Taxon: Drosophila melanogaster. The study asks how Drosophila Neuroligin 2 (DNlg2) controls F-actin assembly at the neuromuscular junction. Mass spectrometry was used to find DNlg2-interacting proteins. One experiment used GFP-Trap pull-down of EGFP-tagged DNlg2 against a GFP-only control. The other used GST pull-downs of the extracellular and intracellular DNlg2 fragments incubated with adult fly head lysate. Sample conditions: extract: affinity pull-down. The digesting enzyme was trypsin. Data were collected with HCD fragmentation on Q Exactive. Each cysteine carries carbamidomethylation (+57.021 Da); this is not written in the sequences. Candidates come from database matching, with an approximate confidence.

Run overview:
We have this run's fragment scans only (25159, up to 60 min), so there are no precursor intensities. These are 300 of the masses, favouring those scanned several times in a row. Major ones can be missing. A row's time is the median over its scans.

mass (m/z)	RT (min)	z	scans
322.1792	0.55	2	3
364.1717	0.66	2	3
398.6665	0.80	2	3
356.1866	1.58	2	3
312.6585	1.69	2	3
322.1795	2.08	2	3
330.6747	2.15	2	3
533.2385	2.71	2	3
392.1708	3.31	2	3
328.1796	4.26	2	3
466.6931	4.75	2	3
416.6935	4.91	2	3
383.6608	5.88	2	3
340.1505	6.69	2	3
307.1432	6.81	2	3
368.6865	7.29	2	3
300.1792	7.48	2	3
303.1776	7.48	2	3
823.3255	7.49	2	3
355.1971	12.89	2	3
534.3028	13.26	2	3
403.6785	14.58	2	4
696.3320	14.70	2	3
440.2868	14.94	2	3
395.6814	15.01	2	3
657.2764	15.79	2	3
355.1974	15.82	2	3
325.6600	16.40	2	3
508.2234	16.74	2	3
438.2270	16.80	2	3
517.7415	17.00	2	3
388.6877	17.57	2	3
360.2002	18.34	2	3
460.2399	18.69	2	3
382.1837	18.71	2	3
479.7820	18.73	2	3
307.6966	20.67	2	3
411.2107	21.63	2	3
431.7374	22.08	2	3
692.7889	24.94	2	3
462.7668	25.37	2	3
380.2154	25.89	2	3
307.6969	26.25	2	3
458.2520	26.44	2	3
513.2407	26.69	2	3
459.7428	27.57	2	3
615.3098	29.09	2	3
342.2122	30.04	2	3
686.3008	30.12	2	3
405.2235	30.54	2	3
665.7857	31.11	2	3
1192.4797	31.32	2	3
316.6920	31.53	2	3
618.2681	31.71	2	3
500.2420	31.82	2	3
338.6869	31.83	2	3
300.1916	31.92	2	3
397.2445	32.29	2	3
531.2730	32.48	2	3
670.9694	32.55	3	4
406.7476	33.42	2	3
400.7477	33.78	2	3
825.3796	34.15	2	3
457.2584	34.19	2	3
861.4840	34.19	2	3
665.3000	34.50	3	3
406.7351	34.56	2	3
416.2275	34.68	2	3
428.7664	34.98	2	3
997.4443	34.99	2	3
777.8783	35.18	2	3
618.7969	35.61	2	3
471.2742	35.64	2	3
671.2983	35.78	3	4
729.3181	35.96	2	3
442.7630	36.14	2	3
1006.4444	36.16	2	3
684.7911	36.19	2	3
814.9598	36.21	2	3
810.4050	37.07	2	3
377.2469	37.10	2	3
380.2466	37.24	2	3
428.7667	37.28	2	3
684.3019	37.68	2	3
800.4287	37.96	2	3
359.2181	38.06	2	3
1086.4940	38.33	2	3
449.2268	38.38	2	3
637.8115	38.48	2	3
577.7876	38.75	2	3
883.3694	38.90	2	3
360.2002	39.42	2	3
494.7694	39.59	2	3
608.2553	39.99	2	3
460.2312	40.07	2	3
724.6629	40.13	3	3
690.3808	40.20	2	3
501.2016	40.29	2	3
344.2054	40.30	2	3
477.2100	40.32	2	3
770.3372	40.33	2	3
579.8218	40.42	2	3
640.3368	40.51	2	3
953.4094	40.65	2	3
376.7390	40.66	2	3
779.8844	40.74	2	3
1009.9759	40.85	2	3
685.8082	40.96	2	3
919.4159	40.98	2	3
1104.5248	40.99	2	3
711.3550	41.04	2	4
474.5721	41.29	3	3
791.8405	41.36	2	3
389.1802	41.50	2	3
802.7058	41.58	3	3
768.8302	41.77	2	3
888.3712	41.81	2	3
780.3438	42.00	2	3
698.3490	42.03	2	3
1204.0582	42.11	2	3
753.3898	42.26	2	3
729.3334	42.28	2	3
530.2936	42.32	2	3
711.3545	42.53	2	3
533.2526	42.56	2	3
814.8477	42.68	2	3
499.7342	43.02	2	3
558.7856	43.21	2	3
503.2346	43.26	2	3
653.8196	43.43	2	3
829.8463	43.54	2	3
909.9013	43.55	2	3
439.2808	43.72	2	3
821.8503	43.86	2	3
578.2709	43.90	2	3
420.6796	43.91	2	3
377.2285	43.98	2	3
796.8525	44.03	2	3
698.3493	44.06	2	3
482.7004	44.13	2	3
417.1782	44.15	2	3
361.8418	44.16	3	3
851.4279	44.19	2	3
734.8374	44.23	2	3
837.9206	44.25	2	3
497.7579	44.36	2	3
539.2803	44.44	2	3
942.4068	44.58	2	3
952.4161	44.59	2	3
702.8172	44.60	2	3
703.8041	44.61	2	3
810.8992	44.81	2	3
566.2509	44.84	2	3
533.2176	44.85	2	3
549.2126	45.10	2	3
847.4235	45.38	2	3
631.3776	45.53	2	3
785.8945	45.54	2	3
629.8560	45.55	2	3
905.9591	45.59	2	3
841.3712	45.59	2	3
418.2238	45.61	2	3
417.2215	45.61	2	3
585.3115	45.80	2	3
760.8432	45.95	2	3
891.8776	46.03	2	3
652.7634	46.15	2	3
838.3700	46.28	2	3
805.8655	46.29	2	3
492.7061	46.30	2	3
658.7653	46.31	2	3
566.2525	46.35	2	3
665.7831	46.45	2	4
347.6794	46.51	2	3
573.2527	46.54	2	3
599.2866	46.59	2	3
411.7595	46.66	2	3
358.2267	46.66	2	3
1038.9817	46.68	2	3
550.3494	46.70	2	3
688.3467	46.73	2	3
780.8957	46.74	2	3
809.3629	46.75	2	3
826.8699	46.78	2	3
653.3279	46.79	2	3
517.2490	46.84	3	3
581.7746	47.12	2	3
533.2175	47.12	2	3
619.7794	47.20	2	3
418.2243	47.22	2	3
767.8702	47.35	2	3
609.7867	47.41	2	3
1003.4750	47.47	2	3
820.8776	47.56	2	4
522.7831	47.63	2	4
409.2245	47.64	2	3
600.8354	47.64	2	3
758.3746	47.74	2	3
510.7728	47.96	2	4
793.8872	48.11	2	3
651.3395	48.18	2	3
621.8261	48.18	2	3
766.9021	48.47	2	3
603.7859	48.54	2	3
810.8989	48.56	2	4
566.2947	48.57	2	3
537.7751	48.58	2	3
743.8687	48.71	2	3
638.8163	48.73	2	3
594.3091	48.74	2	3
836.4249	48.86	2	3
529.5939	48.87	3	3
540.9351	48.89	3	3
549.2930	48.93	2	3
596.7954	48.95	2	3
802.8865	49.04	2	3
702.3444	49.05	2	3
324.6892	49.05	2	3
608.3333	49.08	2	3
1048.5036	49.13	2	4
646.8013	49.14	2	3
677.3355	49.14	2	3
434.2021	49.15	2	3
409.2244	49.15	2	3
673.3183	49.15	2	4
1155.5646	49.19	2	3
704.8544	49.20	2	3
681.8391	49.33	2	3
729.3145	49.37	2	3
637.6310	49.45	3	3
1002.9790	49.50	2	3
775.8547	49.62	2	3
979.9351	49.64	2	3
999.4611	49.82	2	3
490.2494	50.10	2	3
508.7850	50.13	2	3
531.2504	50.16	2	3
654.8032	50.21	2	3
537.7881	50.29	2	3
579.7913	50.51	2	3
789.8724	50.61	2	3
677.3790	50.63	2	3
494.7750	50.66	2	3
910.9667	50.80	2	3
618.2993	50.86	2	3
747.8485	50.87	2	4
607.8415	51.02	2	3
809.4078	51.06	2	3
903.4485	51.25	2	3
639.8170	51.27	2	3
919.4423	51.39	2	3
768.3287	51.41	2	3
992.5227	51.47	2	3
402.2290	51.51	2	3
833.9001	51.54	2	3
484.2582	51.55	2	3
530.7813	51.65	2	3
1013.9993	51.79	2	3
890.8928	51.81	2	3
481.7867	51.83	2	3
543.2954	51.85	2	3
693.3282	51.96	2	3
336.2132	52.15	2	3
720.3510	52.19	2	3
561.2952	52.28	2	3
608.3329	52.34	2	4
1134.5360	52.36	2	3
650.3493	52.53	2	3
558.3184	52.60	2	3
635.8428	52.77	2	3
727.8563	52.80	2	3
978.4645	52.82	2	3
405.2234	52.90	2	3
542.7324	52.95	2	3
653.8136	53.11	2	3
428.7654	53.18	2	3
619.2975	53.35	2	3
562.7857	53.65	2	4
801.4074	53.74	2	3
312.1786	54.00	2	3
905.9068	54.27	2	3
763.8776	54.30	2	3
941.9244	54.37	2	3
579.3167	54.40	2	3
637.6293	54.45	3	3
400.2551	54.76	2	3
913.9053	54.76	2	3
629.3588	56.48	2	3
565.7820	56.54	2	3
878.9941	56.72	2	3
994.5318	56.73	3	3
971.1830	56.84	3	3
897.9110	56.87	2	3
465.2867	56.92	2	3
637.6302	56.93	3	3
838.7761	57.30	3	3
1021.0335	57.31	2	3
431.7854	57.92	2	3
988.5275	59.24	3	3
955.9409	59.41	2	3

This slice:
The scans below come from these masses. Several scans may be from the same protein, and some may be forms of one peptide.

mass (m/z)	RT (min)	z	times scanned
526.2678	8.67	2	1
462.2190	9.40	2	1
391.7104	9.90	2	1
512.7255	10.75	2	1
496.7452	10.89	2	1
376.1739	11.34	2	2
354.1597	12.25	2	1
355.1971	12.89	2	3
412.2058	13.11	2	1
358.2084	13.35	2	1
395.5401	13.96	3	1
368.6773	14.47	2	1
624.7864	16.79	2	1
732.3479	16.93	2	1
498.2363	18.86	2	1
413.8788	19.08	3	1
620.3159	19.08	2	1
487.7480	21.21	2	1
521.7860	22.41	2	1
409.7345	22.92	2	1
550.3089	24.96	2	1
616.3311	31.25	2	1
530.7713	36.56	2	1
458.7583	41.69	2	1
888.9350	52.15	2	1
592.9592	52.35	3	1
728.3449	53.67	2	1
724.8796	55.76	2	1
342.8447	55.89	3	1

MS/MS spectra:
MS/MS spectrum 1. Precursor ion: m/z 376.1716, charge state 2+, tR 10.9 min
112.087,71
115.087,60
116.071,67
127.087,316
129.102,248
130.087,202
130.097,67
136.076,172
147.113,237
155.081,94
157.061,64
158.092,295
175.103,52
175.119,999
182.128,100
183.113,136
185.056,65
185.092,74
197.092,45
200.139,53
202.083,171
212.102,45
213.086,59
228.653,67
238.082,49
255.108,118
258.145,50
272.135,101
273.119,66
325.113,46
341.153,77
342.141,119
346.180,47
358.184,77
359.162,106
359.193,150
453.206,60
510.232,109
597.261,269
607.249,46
Candidate: GPSGYDR
Posterior probability: 65%
Alternative assignments: something else (confidence 35%)
Source protein: dolichyl-diphosphooligosaccharide--protein glycotransferase (Stt3B, Q7KN63), if the peptide is right
Ions assigned:
175.12  y1
453.21  y3
510.23  y4
597.26  y5
155.08  b2
158.09  y1-NH3
272.14  y2-H2O
273.12  y2-NH3
127.09  a2
185.09  int(PS)
112.09  R-NH3 immonium
136.08  Y immonium

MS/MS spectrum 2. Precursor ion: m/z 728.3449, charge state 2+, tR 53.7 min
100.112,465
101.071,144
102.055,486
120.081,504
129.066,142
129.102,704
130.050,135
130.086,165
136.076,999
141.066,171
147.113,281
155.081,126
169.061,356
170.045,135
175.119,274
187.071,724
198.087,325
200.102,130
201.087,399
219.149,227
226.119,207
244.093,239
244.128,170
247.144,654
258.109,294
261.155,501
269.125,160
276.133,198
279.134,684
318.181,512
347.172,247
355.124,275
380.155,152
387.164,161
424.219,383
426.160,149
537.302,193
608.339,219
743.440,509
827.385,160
Candidate: EGGEAEFQALYNK
Posterior probability: 90%
Alternative assignments: nothing close
Source protein: Aminopeptidase (Dmel\CG31198, Q8IN25)
Ions assigned:
147.11  y1
261.16  y2
424.22  y3
537.30  y4
608.34  y5
187.07  b2
244.09  b3
129.10  y1-H2O
130.09  y1-NH3
244.13  y2-NH3
169.06  b2-H2O
355.12  b4-H2O
426.16  b5-H2O
102.06  a1
200.10  int(QA)
201.09  int(EA)
258.11  int(GEA)
276.13  int(FQ)
347.17  int(FQA)
101.07  Q immonium
120.08  F immonium
136.08  Y immonium

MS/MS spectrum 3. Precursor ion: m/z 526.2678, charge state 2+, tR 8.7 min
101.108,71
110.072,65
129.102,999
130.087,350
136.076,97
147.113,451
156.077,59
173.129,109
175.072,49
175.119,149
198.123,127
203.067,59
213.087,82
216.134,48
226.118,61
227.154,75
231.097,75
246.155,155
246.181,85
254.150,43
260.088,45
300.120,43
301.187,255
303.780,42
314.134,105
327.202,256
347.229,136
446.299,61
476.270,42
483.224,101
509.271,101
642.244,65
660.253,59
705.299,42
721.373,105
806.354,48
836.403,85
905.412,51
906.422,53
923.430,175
Candidate: KSDGSTETVK
Posterior probability: 99%
Alternative assignments: nothing close
Source protein: Dihydrolipoyl dehydrogenase (Dld, Q9VVL7)
Ions assigned:
147.11  y1
246.18  y2
347.23  y3
476.27  y4
721.37  y7
836.40  y8
923.43  y9
216.13  b2
705.30  b7
806.35  b8
905.41  b9
129.10  y1-H2O
130.09  y1-NH3
198.12  b2-H2O
314.13  b3-NH3
101.11  a1
260.09  int(SDG)
906.42  b9+i

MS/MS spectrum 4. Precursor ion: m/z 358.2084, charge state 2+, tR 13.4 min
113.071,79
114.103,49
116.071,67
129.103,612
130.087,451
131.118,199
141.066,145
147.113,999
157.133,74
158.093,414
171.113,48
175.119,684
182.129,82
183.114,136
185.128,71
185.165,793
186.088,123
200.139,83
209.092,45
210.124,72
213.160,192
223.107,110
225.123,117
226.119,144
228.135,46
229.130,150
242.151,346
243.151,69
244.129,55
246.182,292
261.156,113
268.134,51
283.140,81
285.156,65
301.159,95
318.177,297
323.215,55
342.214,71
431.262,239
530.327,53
Candidate: NAVIGNK
Posterior probability: 98%
Alternative assignments: nothing close
Source protein: dolichyl-diphosphooligosaccharide--protein glycotransferase (Stt3B, Q7KN63)
Ions assigned:
147.11  y1
261.16  y2
318.18  y3
431.26  y4
530.33  y5
186.09  b2
285.16  b3
129.10  y1-H2O
130.09  y1-NH3
244.13  y2-NH3
158.09  a2

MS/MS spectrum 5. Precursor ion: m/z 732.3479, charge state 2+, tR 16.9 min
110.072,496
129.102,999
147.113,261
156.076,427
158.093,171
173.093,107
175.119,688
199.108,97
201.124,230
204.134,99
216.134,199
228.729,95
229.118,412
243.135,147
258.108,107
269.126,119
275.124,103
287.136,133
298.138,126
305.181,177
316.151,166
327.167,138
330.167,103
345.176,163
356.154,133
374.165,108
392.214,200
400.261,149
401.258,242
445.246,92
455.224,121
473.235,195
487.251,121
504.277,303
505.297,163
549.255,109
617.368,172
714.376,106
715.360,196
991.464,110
Candidate: SKEQLEAEAQGHH
Posterior probability: 99%
Alternative assignments: nothing close
Source protein: ATP synthase subunit d, mitochondrial (ATPsynD, Q24251)
Ions assigned:
156.08  y1
549.26  y5
991.46  y9
216.13  b2
345.18  b3
473.24  b4
715.36  b6
275.12  y2-H2O
199.11  b2-NH3
327.17  b3-H2O
455.22  b4-H2O
110.07  H immonium

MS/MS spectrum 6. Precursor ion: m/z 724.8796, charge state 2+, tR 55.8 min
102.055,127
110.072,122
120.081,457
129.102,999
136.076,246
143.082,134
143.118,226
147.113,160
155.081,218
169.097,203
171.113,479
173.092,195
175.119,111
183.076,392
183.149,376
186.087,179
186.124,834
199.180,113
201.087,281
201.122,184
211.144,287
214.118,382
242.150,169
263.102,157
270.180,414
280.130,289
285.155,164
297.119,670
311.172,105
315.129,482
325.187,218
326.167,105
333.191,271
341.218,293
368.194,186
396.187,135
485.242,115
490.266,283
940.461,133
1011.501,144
Candidate: EANVAAAFGKPINF
Posterior probability: 90%
Alternative assignments: nothing close
Source protein: Dihydrolipoyl dehydrogenase (Dld, Q9VVL7)
Ions assigned:
280.13  y2
490.27  y4
201.09  b2
315.13  b3
485.24  b5
263.10  y2-NH3
183.08  b2-H2O
297.12  b3-H2O
396.19  b4-H2O
102.06  a1
173.09  a2
214.12  int(AAA)
242.15  int(VAA)
285.16  int(ANV)
325.19  int(PIN)
333.19  int(FGK)
120.08  F immonium

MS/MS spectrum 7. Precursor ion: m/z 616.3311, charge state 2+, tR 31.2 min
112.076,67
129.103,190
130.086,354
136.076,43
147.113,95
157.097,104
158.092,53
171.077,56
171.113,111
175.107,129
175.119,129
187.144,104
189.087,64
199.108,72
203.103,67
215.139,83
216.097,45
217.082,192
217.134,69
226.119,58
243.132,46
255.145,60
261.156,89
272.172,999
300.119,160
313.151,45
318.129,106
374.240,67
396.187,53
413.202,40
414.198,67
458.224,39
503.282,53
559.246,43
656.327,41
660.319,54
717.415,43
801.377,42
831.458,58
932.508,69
Candidate: TTPTNTLELNK
Posterior probability: 99%
Alternative assignments: nothing close
Source protein: LD44914p (Dmel\CG1635, Q95TK5)
Ions assigned:
147.11  y1
261.16  y2
374.24  y3
503.28  y4
717.42  y6
831.46  y7
932.51  y8
203.10  b2
129.10  y1-H2O
130.09  y1-NH3
175.11  a2
313.15  int(PTN)
414.20  int(TPTN)
458.22  int(NTLE)
656.33  int(PTNTLE)

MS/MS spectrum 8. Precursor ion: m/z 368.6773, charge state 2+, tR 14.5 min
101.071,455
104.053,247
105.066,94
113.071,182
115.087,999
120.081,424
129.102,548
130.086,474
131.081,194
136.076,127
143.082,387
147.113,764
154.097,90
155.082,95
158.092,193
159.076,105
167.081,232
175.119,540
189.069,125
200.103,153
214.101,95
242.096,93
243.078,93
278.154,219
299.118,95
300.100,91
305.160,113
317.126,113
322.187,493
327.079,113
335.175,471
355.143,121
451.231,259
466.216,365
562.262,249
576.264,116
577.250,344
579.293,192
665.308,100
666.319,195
Candidate: AAQMGMK
Posterior probability: 99%
Alternative assignments: nothing close
Source protein: Dihydrolipoyl dehydrogenase (Dld, Q9VVL7)
Ions assigned:
147.11  y1
278.15  y2
335.18  y3
466.22  y4
665.31  y6
143.08  b2
129.10  y1-H2O
130.09  y1-NH3
577.25  y5-NH3
115.09  a2
189.07  int(MG)
200.10  int(AQ)
317.13  int(QMG)
101.07  Q immonium
104.05  M immonium

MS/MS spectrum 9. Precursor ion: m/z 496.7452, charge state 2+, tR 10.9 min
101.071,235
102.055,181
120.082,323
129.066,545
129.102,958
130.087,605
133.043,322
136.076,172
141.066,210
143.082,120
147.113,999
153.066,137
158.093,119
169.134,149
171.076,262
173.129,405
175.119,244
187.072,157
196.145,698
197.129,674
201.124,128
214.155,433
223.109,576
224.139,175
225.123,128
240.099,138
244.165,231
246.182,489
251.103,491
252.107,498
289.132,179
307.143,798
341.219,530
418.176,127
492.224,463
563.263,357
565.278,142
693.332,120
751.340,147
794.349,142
Candidate: QLSTAGQCK
Posterior probability: 99%
Alternative assignments: nothing close
Source protein: Small ribosomal subunit protein mS29 (mRpS29, Q9W253)
Ions assigned:
147.11  y1
307.14  y2
492.22  y4
563.26  y5
751.34  y7
129.10  y1-H2O
130.09  y1-NH3
289.13  y2-H2O
418.18  y3-NH3
224.14  b2-H2O
225.12  b2-NH3
101.07  a1
214.16  a2
133.04  C(cam) immonium

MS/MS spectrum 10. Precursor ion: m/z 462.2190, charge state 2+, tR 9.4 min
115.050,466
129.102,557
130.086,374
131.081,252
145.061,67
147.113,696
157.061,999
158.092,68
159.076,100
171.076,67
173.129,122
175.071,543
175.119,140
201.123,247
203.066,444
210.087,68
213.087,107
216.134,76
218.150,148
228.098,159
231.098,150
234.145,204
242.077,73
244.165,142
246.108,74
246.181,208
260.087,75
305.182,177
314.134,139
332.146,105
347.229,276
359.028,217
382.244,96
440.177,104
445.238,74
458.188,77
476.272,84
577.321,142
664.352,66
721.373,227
Compared with scan 3, the neutral mass is about 128.10 Da lighter. Recurring here: scan 3's y1, y2, y3, y4 and y7.
Candidate: SDGSTETVK
Posterior probability: 99%
Alternative assignments: nothing close
Source protein: Dihydrolipoyl dehydrogenase (Dld, Q9VVL7)
Ions assigned:
147.11  y1
246.18  y2
347.23  y3
476.27  y4
577.32  y5
664.35  y6
721.37  y7
203.07  b2
260.09  b3
129.10  y1-H2O
130.09  y1-NH3
242.08  b3-H2O
175.07  a2
228.10  int(GST-H2O)
246.11  int(GST)
314.13  int(TET-H2O)
332.15  int(TET)

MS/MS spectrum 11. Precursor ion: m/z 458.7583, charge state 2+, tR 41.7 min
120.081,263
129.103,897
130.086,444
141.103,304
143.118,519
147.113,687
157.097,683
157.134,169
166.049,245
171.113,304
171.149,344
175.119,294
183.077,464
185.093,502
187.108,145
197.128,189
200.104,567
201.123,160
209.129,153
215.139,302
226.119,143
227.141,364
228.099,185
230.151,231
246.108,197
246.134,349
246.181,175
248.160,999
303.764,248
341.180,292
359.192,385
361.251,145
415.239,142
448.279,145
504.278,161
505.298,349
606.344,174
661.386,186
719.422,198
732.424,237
Candidate: SPAGVGSITK
Posterior probability: 99%
Alternative assignments: nothing close
Source protein: Small ribosomal subunit protein eS19A (RpS19a, P39018)
Ions assigned:
147.11  y1
248.16  y2
448.28  y4
505.30  y5
661.39  y7
732.42  y8
415.24  y9²⁺
185.09  b2
129.10  y1-H2O
130.09  y1-NH3
230.15  y2-H2O
157.10  a2
226.12  int(PAG)
359.19  int(GSIT)

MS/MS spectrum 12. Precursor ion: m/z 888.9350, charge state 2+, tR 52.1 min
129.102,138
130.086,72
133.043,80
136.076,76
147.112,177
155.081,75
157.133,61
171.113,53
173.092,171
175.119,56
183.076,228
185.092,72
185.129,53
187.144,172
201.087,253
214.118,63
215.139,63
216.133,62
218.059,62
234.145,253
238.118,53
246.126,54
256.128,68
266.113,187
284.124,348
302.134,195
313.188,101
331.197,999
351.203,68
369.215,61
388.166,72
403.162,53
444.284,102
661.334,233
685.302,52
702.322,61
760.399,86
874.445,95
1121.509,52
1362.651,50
Candidate: EATLGGTCLNVGCIPSK
Posterior probability: 99%
Alternative assignments: nothing close
Source protein: Dihydrolipoyl dehydrogenase (Dld, Q9VVL7)
Ions assigned:
147.11  y1
234.15  y2
331.20  y3
444.28  y4
661.33  y6
760.40  y7
874.45  y8
1362.65  y13
201.09  b2
302.13  b3
129.10  y1-H2O
130.09  y1-NH3
216.13  y2-H2O
313.19  y3-H2O
183.08  b2-H2O
284.12  b3-H2O
173.09  a2
171.11  int(LG)
185.09  int(PS)
187.14  int(TL-CO)
214.12  int(NV)
215.14  int(TL)
218.06  int(GC)
388.17  int(CLN)
133.04  C(cam) immonium

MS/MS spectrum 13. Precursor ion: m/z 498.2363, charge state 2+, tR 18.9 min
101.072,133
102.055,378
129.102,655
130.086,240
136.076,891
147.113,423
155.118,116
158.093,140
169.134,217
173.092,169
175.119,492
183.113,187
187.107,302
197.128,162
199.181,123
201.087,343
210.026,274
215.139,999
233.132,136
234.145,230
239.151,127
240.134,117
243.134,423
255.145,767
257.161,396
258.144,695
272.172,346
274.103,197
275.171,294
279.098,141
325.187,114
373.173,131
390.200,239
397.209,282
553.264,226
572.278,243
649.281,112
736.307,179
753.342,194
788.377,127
Candidate: LEAEYDQK
Posterior probability: 99%
Alternative assignments: nothing close
Source protein: Regulator of nonsense transcripts 1 homolog (Upf1, Q9VYS3)
Ions assigned:
147.11  y1
275.17  y2
390.20  y3
553.26  y4
753.34  y6
243.13  b2
129.10  y1-H2O
130.09  y1-NH3
257.16  y2-H2O
258.14  y2-NH3
373.17  y3-NH3
736.31  y6-NH3
215.14  a2
173.09  int(EA-CO)
201.09  int(EA)
279.10  int(YD)
101.07  Q immonium
102.06  E immonium
136.08  Y immonium

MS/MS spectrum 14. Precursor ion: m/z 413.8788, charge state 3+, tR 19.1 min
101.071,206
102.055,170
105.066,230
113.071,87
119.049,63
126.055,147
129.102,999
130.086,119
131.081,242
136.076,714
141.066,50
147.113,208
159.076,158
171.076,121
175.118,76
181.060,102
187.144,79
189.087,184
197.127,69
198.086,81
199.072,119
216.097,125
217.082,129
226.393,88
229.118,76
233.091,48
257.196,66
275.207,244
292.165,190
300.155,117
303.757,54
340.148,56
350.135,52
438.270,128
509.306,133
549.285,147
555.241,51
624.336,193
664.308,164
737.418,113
Candidate: ASQSEIDAYKK
Posterior probability: 99%
Alternative assignments: nothing close
Source protein: ATP synthase subunit d, mitochondrial (ATPsynD, Q24251)
Ions assigned:
147.11  y1
275.21  y2
438.27  y3
509.31  y4
624.34  y5
737.42  y6
159.08  b2
129.10  y1-H2O
130.09  y1-NH3
257.20  y2-H2O
141.07  b2-H2O
131.08  a2
300.16  int(IDA)
350.14  int(DAY)
101.07  Q immonium
102.06  E immonium
136.08  Y immonium

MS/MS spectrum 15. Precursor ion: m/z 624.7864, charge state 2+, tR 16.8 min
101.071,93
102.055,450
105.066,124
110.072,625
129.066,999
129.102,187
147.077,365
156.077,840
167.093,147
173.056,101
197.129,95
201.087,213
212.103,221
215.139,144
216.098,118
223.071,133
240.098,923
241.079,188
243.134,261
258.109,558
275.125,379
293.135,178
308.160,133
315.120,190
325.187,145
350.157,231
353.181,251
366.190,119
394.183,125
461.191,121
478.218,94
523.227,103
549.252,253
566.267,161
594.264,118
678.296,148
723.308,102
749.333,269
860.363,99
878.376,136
Compared with scan 5, the neutral mass is about 215.12 Da lighter. Shared peaks include that scan's y1 and y5. Moved by the same mass: scan 5's b4 to 258.11 (b2 here).
Candidate: EQLEAEAQGHH
Posterior probability: 99%
Alternative assignments: nothing close
Source protein: ATP synthase subunit d, mitochondrial (ATPsynD, Q24251)
Ions assigned:
156.08  y1
293.14  y2
350.16  y3
478.22  y4
549.25  y5
678.30  y6
749.33  y7
878.38  y8
258.11  b2
275.13  y2-H2O
461.19  y4-NH3
860.36  y8-H2O
240.10  b2-H2O
241.08  b2-NH3
353.18  b3-H2O
102.06  a1
201.09  int(EA)
215.14  int(LE-CO)
243.13  int(LE)
394.18  int(AQGH)
101.07  Q immonium
110.07  H immonium

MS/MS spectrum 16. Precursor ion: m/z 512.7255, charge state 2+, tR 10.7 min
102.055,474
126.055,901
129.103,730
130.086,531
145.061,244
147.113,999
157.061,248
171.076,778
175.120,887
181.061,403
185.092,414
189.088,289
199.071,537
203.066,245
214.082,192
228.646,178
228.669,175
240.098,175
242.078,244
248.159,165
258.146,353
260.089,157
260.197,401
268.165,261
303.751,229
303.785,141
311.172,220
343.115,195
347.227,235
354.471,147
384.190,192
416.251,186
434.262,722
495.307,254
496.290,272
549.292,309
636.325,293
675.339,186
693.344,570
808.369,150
Candidate: ESDGSDSSLK
Posterior probability: 99%
Alternative assignments: nothing close
Source protein: Aminopeptidase (Dmel\CG31198, Q8IN25)
Ions assigned:
147.11  y1
260.20  y2
347.23  y3
434.26  y4
549.29  y5
636.33  y6
693.34  y7
808.37  y8
129.10  y1-H2O
130.09  y1-NH3
416.25  y4-H2O
675.34  y7-H2O
199.07  b2-H2O
102.06  a1
189.09  a2
145.06  int(GS)
203.07  int(SD)
242.08  int(SDG-H2O)
260.09  int(SDG)

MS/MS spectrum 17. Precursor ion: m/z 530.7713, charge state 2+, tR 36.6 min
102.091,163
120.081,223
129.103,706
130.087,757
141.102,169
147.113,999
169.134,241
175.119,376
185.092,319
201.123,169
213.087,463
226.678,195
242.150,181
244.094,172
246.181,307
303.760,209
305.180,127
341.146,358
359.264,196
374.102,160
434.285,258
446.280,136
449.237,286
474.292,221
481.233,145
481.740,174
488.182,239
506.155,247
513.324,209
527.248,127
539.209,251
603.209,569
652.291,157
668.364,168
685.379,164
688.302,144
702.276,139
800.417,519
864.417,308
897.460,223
Candidate: VPDQM(ox)DIVK
Posterior probability: 99%
Alternative assignments: nothing close
Source protein: Small ribosomal subunit protein eS19A (RpS19a, P39018)
Ions assigned:
147.11  y1
246.18  y2
359.26  y3
474.29  y4
864.42  y7
481.23  y8²⁺
702.28  b6
129.10  y1-H2O
130.09  y1-NH3
800.42  y7-CH4SO
449.24  y8-CH4SO²⁺
169.13  a2
341.15  int(PDQ)
488.18  int(PDQM(ox))
506.16  int(DQM(ox)D)
603.21  int(PDQM(ox)D)
481.74  y8²⁺+i

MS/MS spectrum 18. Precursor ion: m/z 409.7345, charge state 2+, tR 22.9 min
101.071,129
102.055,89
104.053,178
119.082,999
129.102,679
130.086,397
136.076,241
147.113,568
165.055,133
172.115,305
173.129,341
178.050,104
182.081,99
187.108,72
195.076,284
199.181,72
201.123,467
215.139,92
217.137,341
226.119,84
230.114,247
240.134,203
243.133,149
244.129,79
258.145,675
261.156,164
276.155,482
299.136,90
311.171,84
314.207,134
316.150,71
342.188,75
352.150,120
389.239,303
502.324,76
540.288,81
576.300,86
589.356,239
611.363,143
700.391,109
Candidate: TQSLIEK
Posterior probability: 99%
Alternative assignments: nothing close
Source protein: Aminopeptidase (Dmel\CG31198, Q8IN25)
Ions assigned:
147.11  y1
276.16  y2
389.24  y3
502.32  y4
589.36  y5
230.11  b2
129.10  y1-H2O
130.09  y1-NH3
258.15  y2-H2O
700.39  y6-NH3
299.14  b3-H2O
314.21  int(SLI)
101.07  Q immonium
102.06  E immonium

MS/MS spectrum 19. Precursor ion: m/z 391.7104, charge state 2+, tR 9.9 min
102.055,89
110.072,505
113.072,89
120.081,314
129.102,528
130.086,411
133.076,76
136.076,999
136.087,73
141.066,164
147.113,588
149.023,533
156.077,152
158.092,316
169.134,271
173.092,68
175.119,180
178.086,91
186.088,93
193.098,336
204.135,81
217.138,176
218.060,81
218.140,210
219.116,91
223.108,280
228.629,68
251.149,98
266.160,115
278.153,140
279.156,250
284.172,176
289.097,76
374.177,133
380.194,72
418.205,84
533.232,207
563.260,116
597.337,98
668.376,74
Candidate: NAAELHK
Posterior probability: 98%
Alternative assignments: nothing close
Source protein: Glucosidase 2 subunit beta (GCS2beta, Q9VJD1)
Ions assigned:
147.11  y1
284.17  y2
597.34  y5
668.38  y6
186.09  b2
129.10  y1-H2O
130.09  y1-NH3
266.16  y2-H2O
158.09  a2
380.19  int(ELH)
102.06  E immonium
110.07  H immonium

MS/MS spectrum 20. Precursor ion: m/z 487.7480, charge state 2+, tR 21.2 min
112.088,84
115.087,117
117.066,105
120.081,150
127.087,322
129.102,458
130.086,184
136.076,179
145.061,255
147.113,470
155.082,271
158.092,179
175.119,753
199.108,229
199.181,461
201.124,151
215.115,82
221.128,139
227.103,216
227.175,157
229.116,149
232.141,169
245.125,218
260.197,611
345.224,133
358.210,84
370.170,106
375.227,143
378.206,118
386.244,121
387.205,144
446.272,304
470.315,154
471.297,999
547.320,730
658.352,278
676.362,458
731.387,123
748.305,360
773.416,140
Candidate: SGGPETTLGR
Posterior probability: 99%
Alternative assignments: nothing close
Source protein: Glucosidase 2 subunit beta (GCS2beta, Q9VJD1)
Ions assigned:
175.12  y1
232.14  y2
345.22  y3
446.27  y4
547.32  y5
676.36  y6
773.42  y7
145.06  b2
158.09  y1-NH3
215.12  y2-NH3
658.35  y6-H2O
378.21  y7-H2O²⁺
117.07  a2
112.09  R-NH3 immonium

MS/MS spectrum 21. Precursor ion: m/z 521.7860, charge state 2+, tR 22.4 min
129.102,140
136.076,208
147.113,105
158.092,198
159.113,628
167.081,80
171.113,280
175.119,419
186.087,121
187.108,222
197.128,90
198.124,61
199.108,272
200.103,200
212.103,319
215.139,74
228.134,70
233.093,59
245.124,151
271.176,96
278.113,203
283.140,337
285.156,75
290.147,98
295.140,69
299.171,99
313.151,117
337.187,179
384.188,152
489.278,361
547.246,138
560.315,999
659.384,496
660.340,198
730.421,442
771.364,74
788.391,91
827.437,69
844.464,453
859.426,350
Candidate: TPNAVAGAVSR
Posterior probability: 99%
Alternative assignments: nothing close
Source protein: Putative ATP synthase subunit f, mitochondrial (ATPsynF, Q9W141)
Ions assigned:
175.12  y1
489.28  y5
560.32  y6
659.38  y7
730.42  y8
844.46  y9
199.11  b2
313.15  b3
384.19  b4
158.09  y1-NH3
245.12  y2-NH3
827.44  y9-NH3
295.14  b3-H2O
171.11  a2
285.16  a3
159.11  int(VS-CO)
186.09  int(NA)
187.11  int(VS)
200.10  int(AGA)
212.10  int(PN)
228.13  int(VAG)
283.14  int(PNA)
299.17  int(AVAG)

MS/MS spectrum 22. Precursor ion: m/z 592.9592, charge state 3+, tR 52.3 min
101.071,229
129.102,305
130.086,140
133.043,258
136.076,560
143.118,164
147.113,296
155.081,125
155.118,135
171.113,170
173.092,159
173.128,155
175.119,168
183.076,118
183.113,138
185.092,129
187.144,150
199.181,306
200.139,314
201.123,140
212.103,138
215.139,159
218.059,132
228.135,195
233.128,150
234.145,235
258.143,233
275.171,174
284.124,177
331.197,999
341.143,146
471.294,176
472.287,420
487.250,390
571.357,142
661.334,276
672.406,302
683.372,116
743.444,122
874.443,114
The same neutral mass as scan 12, in a different charge state and at about the same time. Shared peaks include scan 12's y1, y2, y3, y6 and y8.
Candidate: EATLGGTCLNVGCIPSK
Posterior probability: 90%
Alternative assignments: nothing close
Source protein: Dihydrolipoyl dehydrogenase (Dld, Q9VVL7)
Ions assigned:
147.11  y1
234.15  y2
331.20  y3
661.33  y6
874.44  y8
129.10  y1-H2O
130.09  y1-NH3
183.08  b2-H2O
284.12  b3-H2O
173.09  a2
228.14  int(LGG)
133.04  C(cam) immonium

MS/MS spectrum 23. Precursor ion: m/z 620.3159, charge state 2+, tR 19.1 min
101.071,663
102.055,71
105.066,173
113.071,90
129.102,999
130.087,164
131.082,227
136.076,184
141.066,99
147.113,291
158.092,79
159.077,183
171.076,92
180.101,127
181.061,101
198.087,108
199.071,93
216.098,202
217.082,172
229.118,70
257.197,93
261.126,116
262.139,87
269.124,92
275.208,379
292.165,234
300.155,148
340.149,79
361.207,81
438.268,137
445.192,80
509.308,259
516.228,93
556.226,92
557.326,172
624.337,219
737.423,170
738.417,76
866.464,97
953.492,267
Same neutral mass as scan 14, in a different charge state and at about the same time. The peaks in common include scan 14's b2, y1, y2, y3, y4, y5 and y6.
Candidate: ASQSEIDAYKK
Posterior probability: 99%
Alternative assignments: nothing close
Source protein: ATP synthase subunit d, mitochondrial (ATPsynD, Q24251)
Ions assigned:
147.11  y1
275.21  y2
438.27  y3
509.31  y4
624.34  y5
737.42  y6
866.46  y7
953.49  y8
159.08  b2
129.10  y1-H2O
130.09  y1-NH3
257.20  y2-H2O
141.07  b2-H2O
269.12  b3-H2O
131.08  a2
300.16  int(IDA)
445.19  int(SEID)
101.07  Q immonium
102.06  E immonium
136.08  Y immonium

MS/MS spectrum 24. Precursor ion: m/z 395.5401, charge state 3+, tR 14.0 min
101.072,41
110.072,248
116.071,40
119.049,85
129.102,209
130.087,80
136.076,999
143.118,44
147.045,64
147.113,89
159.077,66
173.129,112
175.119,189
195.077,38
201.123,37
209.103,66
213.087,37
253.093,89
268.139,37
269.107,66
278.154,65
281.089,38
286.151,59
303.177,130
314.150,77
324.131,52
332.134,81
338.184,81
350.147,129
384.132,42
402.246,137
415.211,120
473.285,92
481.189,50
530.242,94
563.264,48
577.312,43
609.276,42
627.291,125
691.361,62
Candidate: TVHADTSAVQR
Posterior probability: 99%
Alternative assignments: nothing close
Source protein: AP-1 complex subunit gamma (AP-1gamma, Q7KVR8)
Ions assigned:
175.12  y1
303.18  y2
402.25  y3
473.29  y4
201.12  b2
338.18  b3
286.15  y2-NH3
415.21  y8-H2O²⁺
173.13  a2
324.13  int(HAD)
101.07  Q immonium
110.07  H immonium

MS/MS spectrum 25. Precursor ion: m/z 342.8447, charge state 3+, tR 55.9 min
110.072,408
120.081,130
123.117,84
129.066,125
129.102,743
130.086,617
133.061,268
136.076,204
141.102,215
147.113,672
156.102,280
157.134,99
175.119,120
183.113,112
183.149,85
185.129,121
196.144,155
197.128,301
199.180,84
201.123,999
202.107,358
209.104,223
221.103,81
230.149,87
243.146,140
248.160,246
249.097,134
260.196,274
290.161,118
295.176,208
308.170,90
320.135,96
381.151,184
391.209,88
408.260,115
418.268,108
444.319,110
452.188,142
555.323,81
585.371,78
Candidate: DIDQHAVTK
Posterior probability: 98%
Alternative assignments: nothing close
Source protein: Small ribosomal subunit protein eS19A (RpS19a, P39018)
Ions assigned:
147.11  y1
248.16  y2
418.27  y4
555.32  y5
129.10  y1-H2O
130.09  y1-NH3
230.15  y2-H2O
201.12  a2
308.17  int(HAV)
381.15  int(DQH)
452.19  int(DQHA)
110.07  H immonium

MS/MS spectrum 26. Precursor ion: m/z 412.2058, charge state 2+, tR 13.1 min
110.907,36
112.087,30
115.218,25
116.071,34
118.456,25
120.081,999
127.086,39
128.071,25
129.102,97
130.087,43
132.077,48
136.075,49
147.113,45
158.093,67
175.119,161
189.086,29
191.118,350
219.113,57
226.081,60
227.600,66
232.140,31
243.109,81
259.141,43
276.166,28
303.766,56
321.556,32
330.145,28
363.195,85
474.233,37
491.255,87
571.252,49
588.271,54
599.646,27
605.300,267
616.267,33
Candidate: AFNQSTR
Posterior probability: 99%
Alternative assignments: nothing close
Source protein: CDP-diacylglycerol--inositol 3-phosphatidyltransferase (Pis, Q8SX37)
Ions assigned:
175.12  y1
276.17  y2
363.20  y3
491.26  y4
605.30  y5
219.11  b2
158.09  y1-NH3
259.14  y2-NH3
474.23  y4-NH3
588.27  y5-NH3
191.12  a2
189.09  int(ST)
243.11  int(NQ)
112.09  R-NH3 immonium
120.08  F immonium

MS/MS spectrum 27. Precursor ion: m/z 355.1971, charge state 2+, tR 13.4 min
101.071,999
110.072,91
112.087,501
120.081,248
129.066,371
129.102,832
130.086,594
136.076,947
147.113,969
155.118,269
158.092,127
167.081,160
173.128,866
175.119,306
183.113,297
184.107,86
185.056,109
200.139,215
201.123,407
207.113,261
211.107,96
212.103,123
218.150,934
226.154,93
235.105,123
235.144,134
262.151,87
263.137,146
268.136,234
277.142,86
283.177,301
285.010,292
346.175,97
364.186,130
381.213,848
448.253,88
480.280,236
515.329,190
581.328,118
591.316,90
Candidate: GATVYAK
Posterior probability: 99%
Alternative assignments: nothing close
Source protein: 3-hydroxyisobutyrate dehydrogenase, mitochondrial (Hibadh, Q9V8M5)
Ions assigned:
147.11  y1
218.15  y2
381.21  y3
480.28  y4
581.33  y5
129.07  b2
129.10  y1-H2O
130.09  y1-NH3
200.14  y2-H2O
201.12  y2-NH3
364.19  y3-NH3
212.10  b3-H2O
101.07  a2
207.11  int(YA-CO)
235.11  int(YA)
235.14  int(VY-CO)
263.14  int(VY)
136.08  Y immonium

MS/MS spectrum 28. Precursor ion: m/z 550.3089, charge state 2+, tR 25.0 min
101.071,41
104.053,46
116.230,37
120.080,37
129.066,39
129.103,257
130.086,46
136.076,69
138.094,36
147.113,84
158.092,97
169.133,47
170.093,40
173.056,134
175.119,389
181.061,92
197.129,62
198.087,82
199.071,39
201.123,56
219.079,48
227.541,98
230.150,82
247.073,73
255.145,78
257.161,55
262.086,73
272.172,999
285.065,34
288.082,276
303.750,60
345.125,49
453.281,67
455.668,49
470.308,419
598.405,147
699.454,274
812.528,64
Candidate: DGDLTKPVVR
Posterior probability: 99%
Alternative assignments: nothing close
Source protein: Small ribosomal subunit protein mS29 (mRpS29, Q9W253)
Ions assigned:
175.12  y1
470.31  y4
598.41  y5
699.45  y6
812.53  y7
173.06  b2
288.08  b3
158.09  y1-NH3
257.16  y2-NH3
453.28  y4-NH3
169.13  int(PV-CO)
197.13  int(PV)
230.15  int(TK)

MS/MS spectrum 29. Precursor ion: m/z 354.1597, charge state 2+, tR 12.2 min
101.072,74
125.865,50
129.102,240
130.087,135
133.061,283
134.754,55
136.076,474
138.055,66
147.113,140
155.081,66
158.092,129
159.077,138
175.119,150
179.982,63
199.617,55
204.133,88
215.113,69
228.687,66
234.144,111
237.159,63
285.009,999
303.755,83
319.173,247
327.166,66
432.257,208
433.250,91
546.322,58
Candidate: unidentified

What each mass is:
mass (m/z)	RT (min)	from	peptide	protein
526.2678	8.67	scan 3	KSDGSTETVK	Dld
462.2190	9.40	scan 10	SDGSTETVK	Dld
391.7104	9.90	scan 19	NAAELHK	GCS2beta
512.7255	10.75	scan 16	ESDGSDSSLK	Aminopeptidase (Q8IN25)
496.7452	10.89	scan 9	QLSTAGQCK	mRpS29
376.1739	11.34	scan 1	GPSGYDR (uncertain)	Stt3B, if the peptide is right
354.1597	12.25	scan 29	no label	-
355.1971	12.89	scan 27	GATVYAK	Hibadh
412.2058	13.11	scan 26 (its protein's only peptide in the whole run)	AFNQSTR	Pis (rests on one peptide)
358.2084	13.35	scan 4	NAVIGNK	Stt3B
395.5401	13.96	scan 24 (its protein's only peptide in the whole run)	TVHADTSAVQR	AP-1gamma (rests on one peptide)
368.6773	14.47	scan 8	AAQMGMK	Dld
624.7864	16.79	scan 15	EQLEAEAQGHH	ATPsynD
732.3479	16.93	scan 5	SKEQLEAEAQGHH	ATPsynD
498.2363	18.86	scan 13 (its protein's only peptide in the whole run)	LEAEYDQK	Upf1 (rests on one peptide)
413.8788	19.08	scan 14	ASQSEIDAYKK	ATPsynD
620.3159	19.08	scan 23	ASQSEIDAYKK	ATPsynD
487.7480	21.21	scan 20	SGGPETTLGR	GCS2beta
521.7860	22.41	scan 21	TPNAVAGAVSR	ATPsynF
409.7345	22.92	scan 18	TQSLIEK	Aminopeptidase (Q8IN25)
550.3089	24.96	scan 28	DGDLTKPVVR	mRpS29
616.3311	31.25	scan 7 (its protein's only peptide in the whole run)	TTPTNTLELNK	LD44914p (Q95TK5) (rests on one peptide)
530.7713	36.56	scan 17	VPDQM(ox)DIVK	RpS19a
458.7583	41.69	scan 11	SPAGVGSITK	RpS19a
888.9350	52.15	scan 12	EATLGGTCLNVGCIPSK	Dld
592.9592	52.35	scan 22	EATLGGTCLNVGCIPSK	Dld
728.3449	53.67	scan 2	EGGEAEFQALYNK	Aminopeptidase (Q8IN25)
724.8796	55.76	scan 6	EANVAAAFGKPINF	Dld
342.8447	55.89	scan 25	DIDQHAVTK	RpS19a

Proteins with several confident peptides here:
- Scans 2, 16 and 18: 3 peptides of Aminopeptidase (Dmel\CG31198, Q8IN25). These scans cover residues 532-541, 754-766 and 788-794 of its 940 residues.
- Scans 3, 6, 8, 10, 12 and 22: 5 peptides of Dihydrolipoyl dehydrogenase (Dld, Q9VVL7). These scans cover residues 56-62, 69-85, 162-171 and 491-504 of its 504 residues.
- Scans 5, 14, 15 and 23: 3 peptides of ATP synthase subunit d, mitochondrial (ATPsynD, Q24251). These scans cover residues 96-106 and 166-178 of its 178 residues.
- Scans 9 and 28: 2 peptides of Small ribosomal subunit protein mS29 (mRpS29, Q9W253). These scans cover residues 108-117 and 245-253 of its 392 residues.
- Scans 11, 17 and 25: 3 peptides of Small ribosomal subunit protein eS19A (RpS19a, P39018). These scans cover residues 8-16, 30-38 and 68-77 of its 156 residues.
- Scans 19 and 20: 2 peptides of Glucosidase 2 subunit beta (GCS2beta, Q9VJD1). These scans cover residues 143-149 and 460-469 of its 548 residues.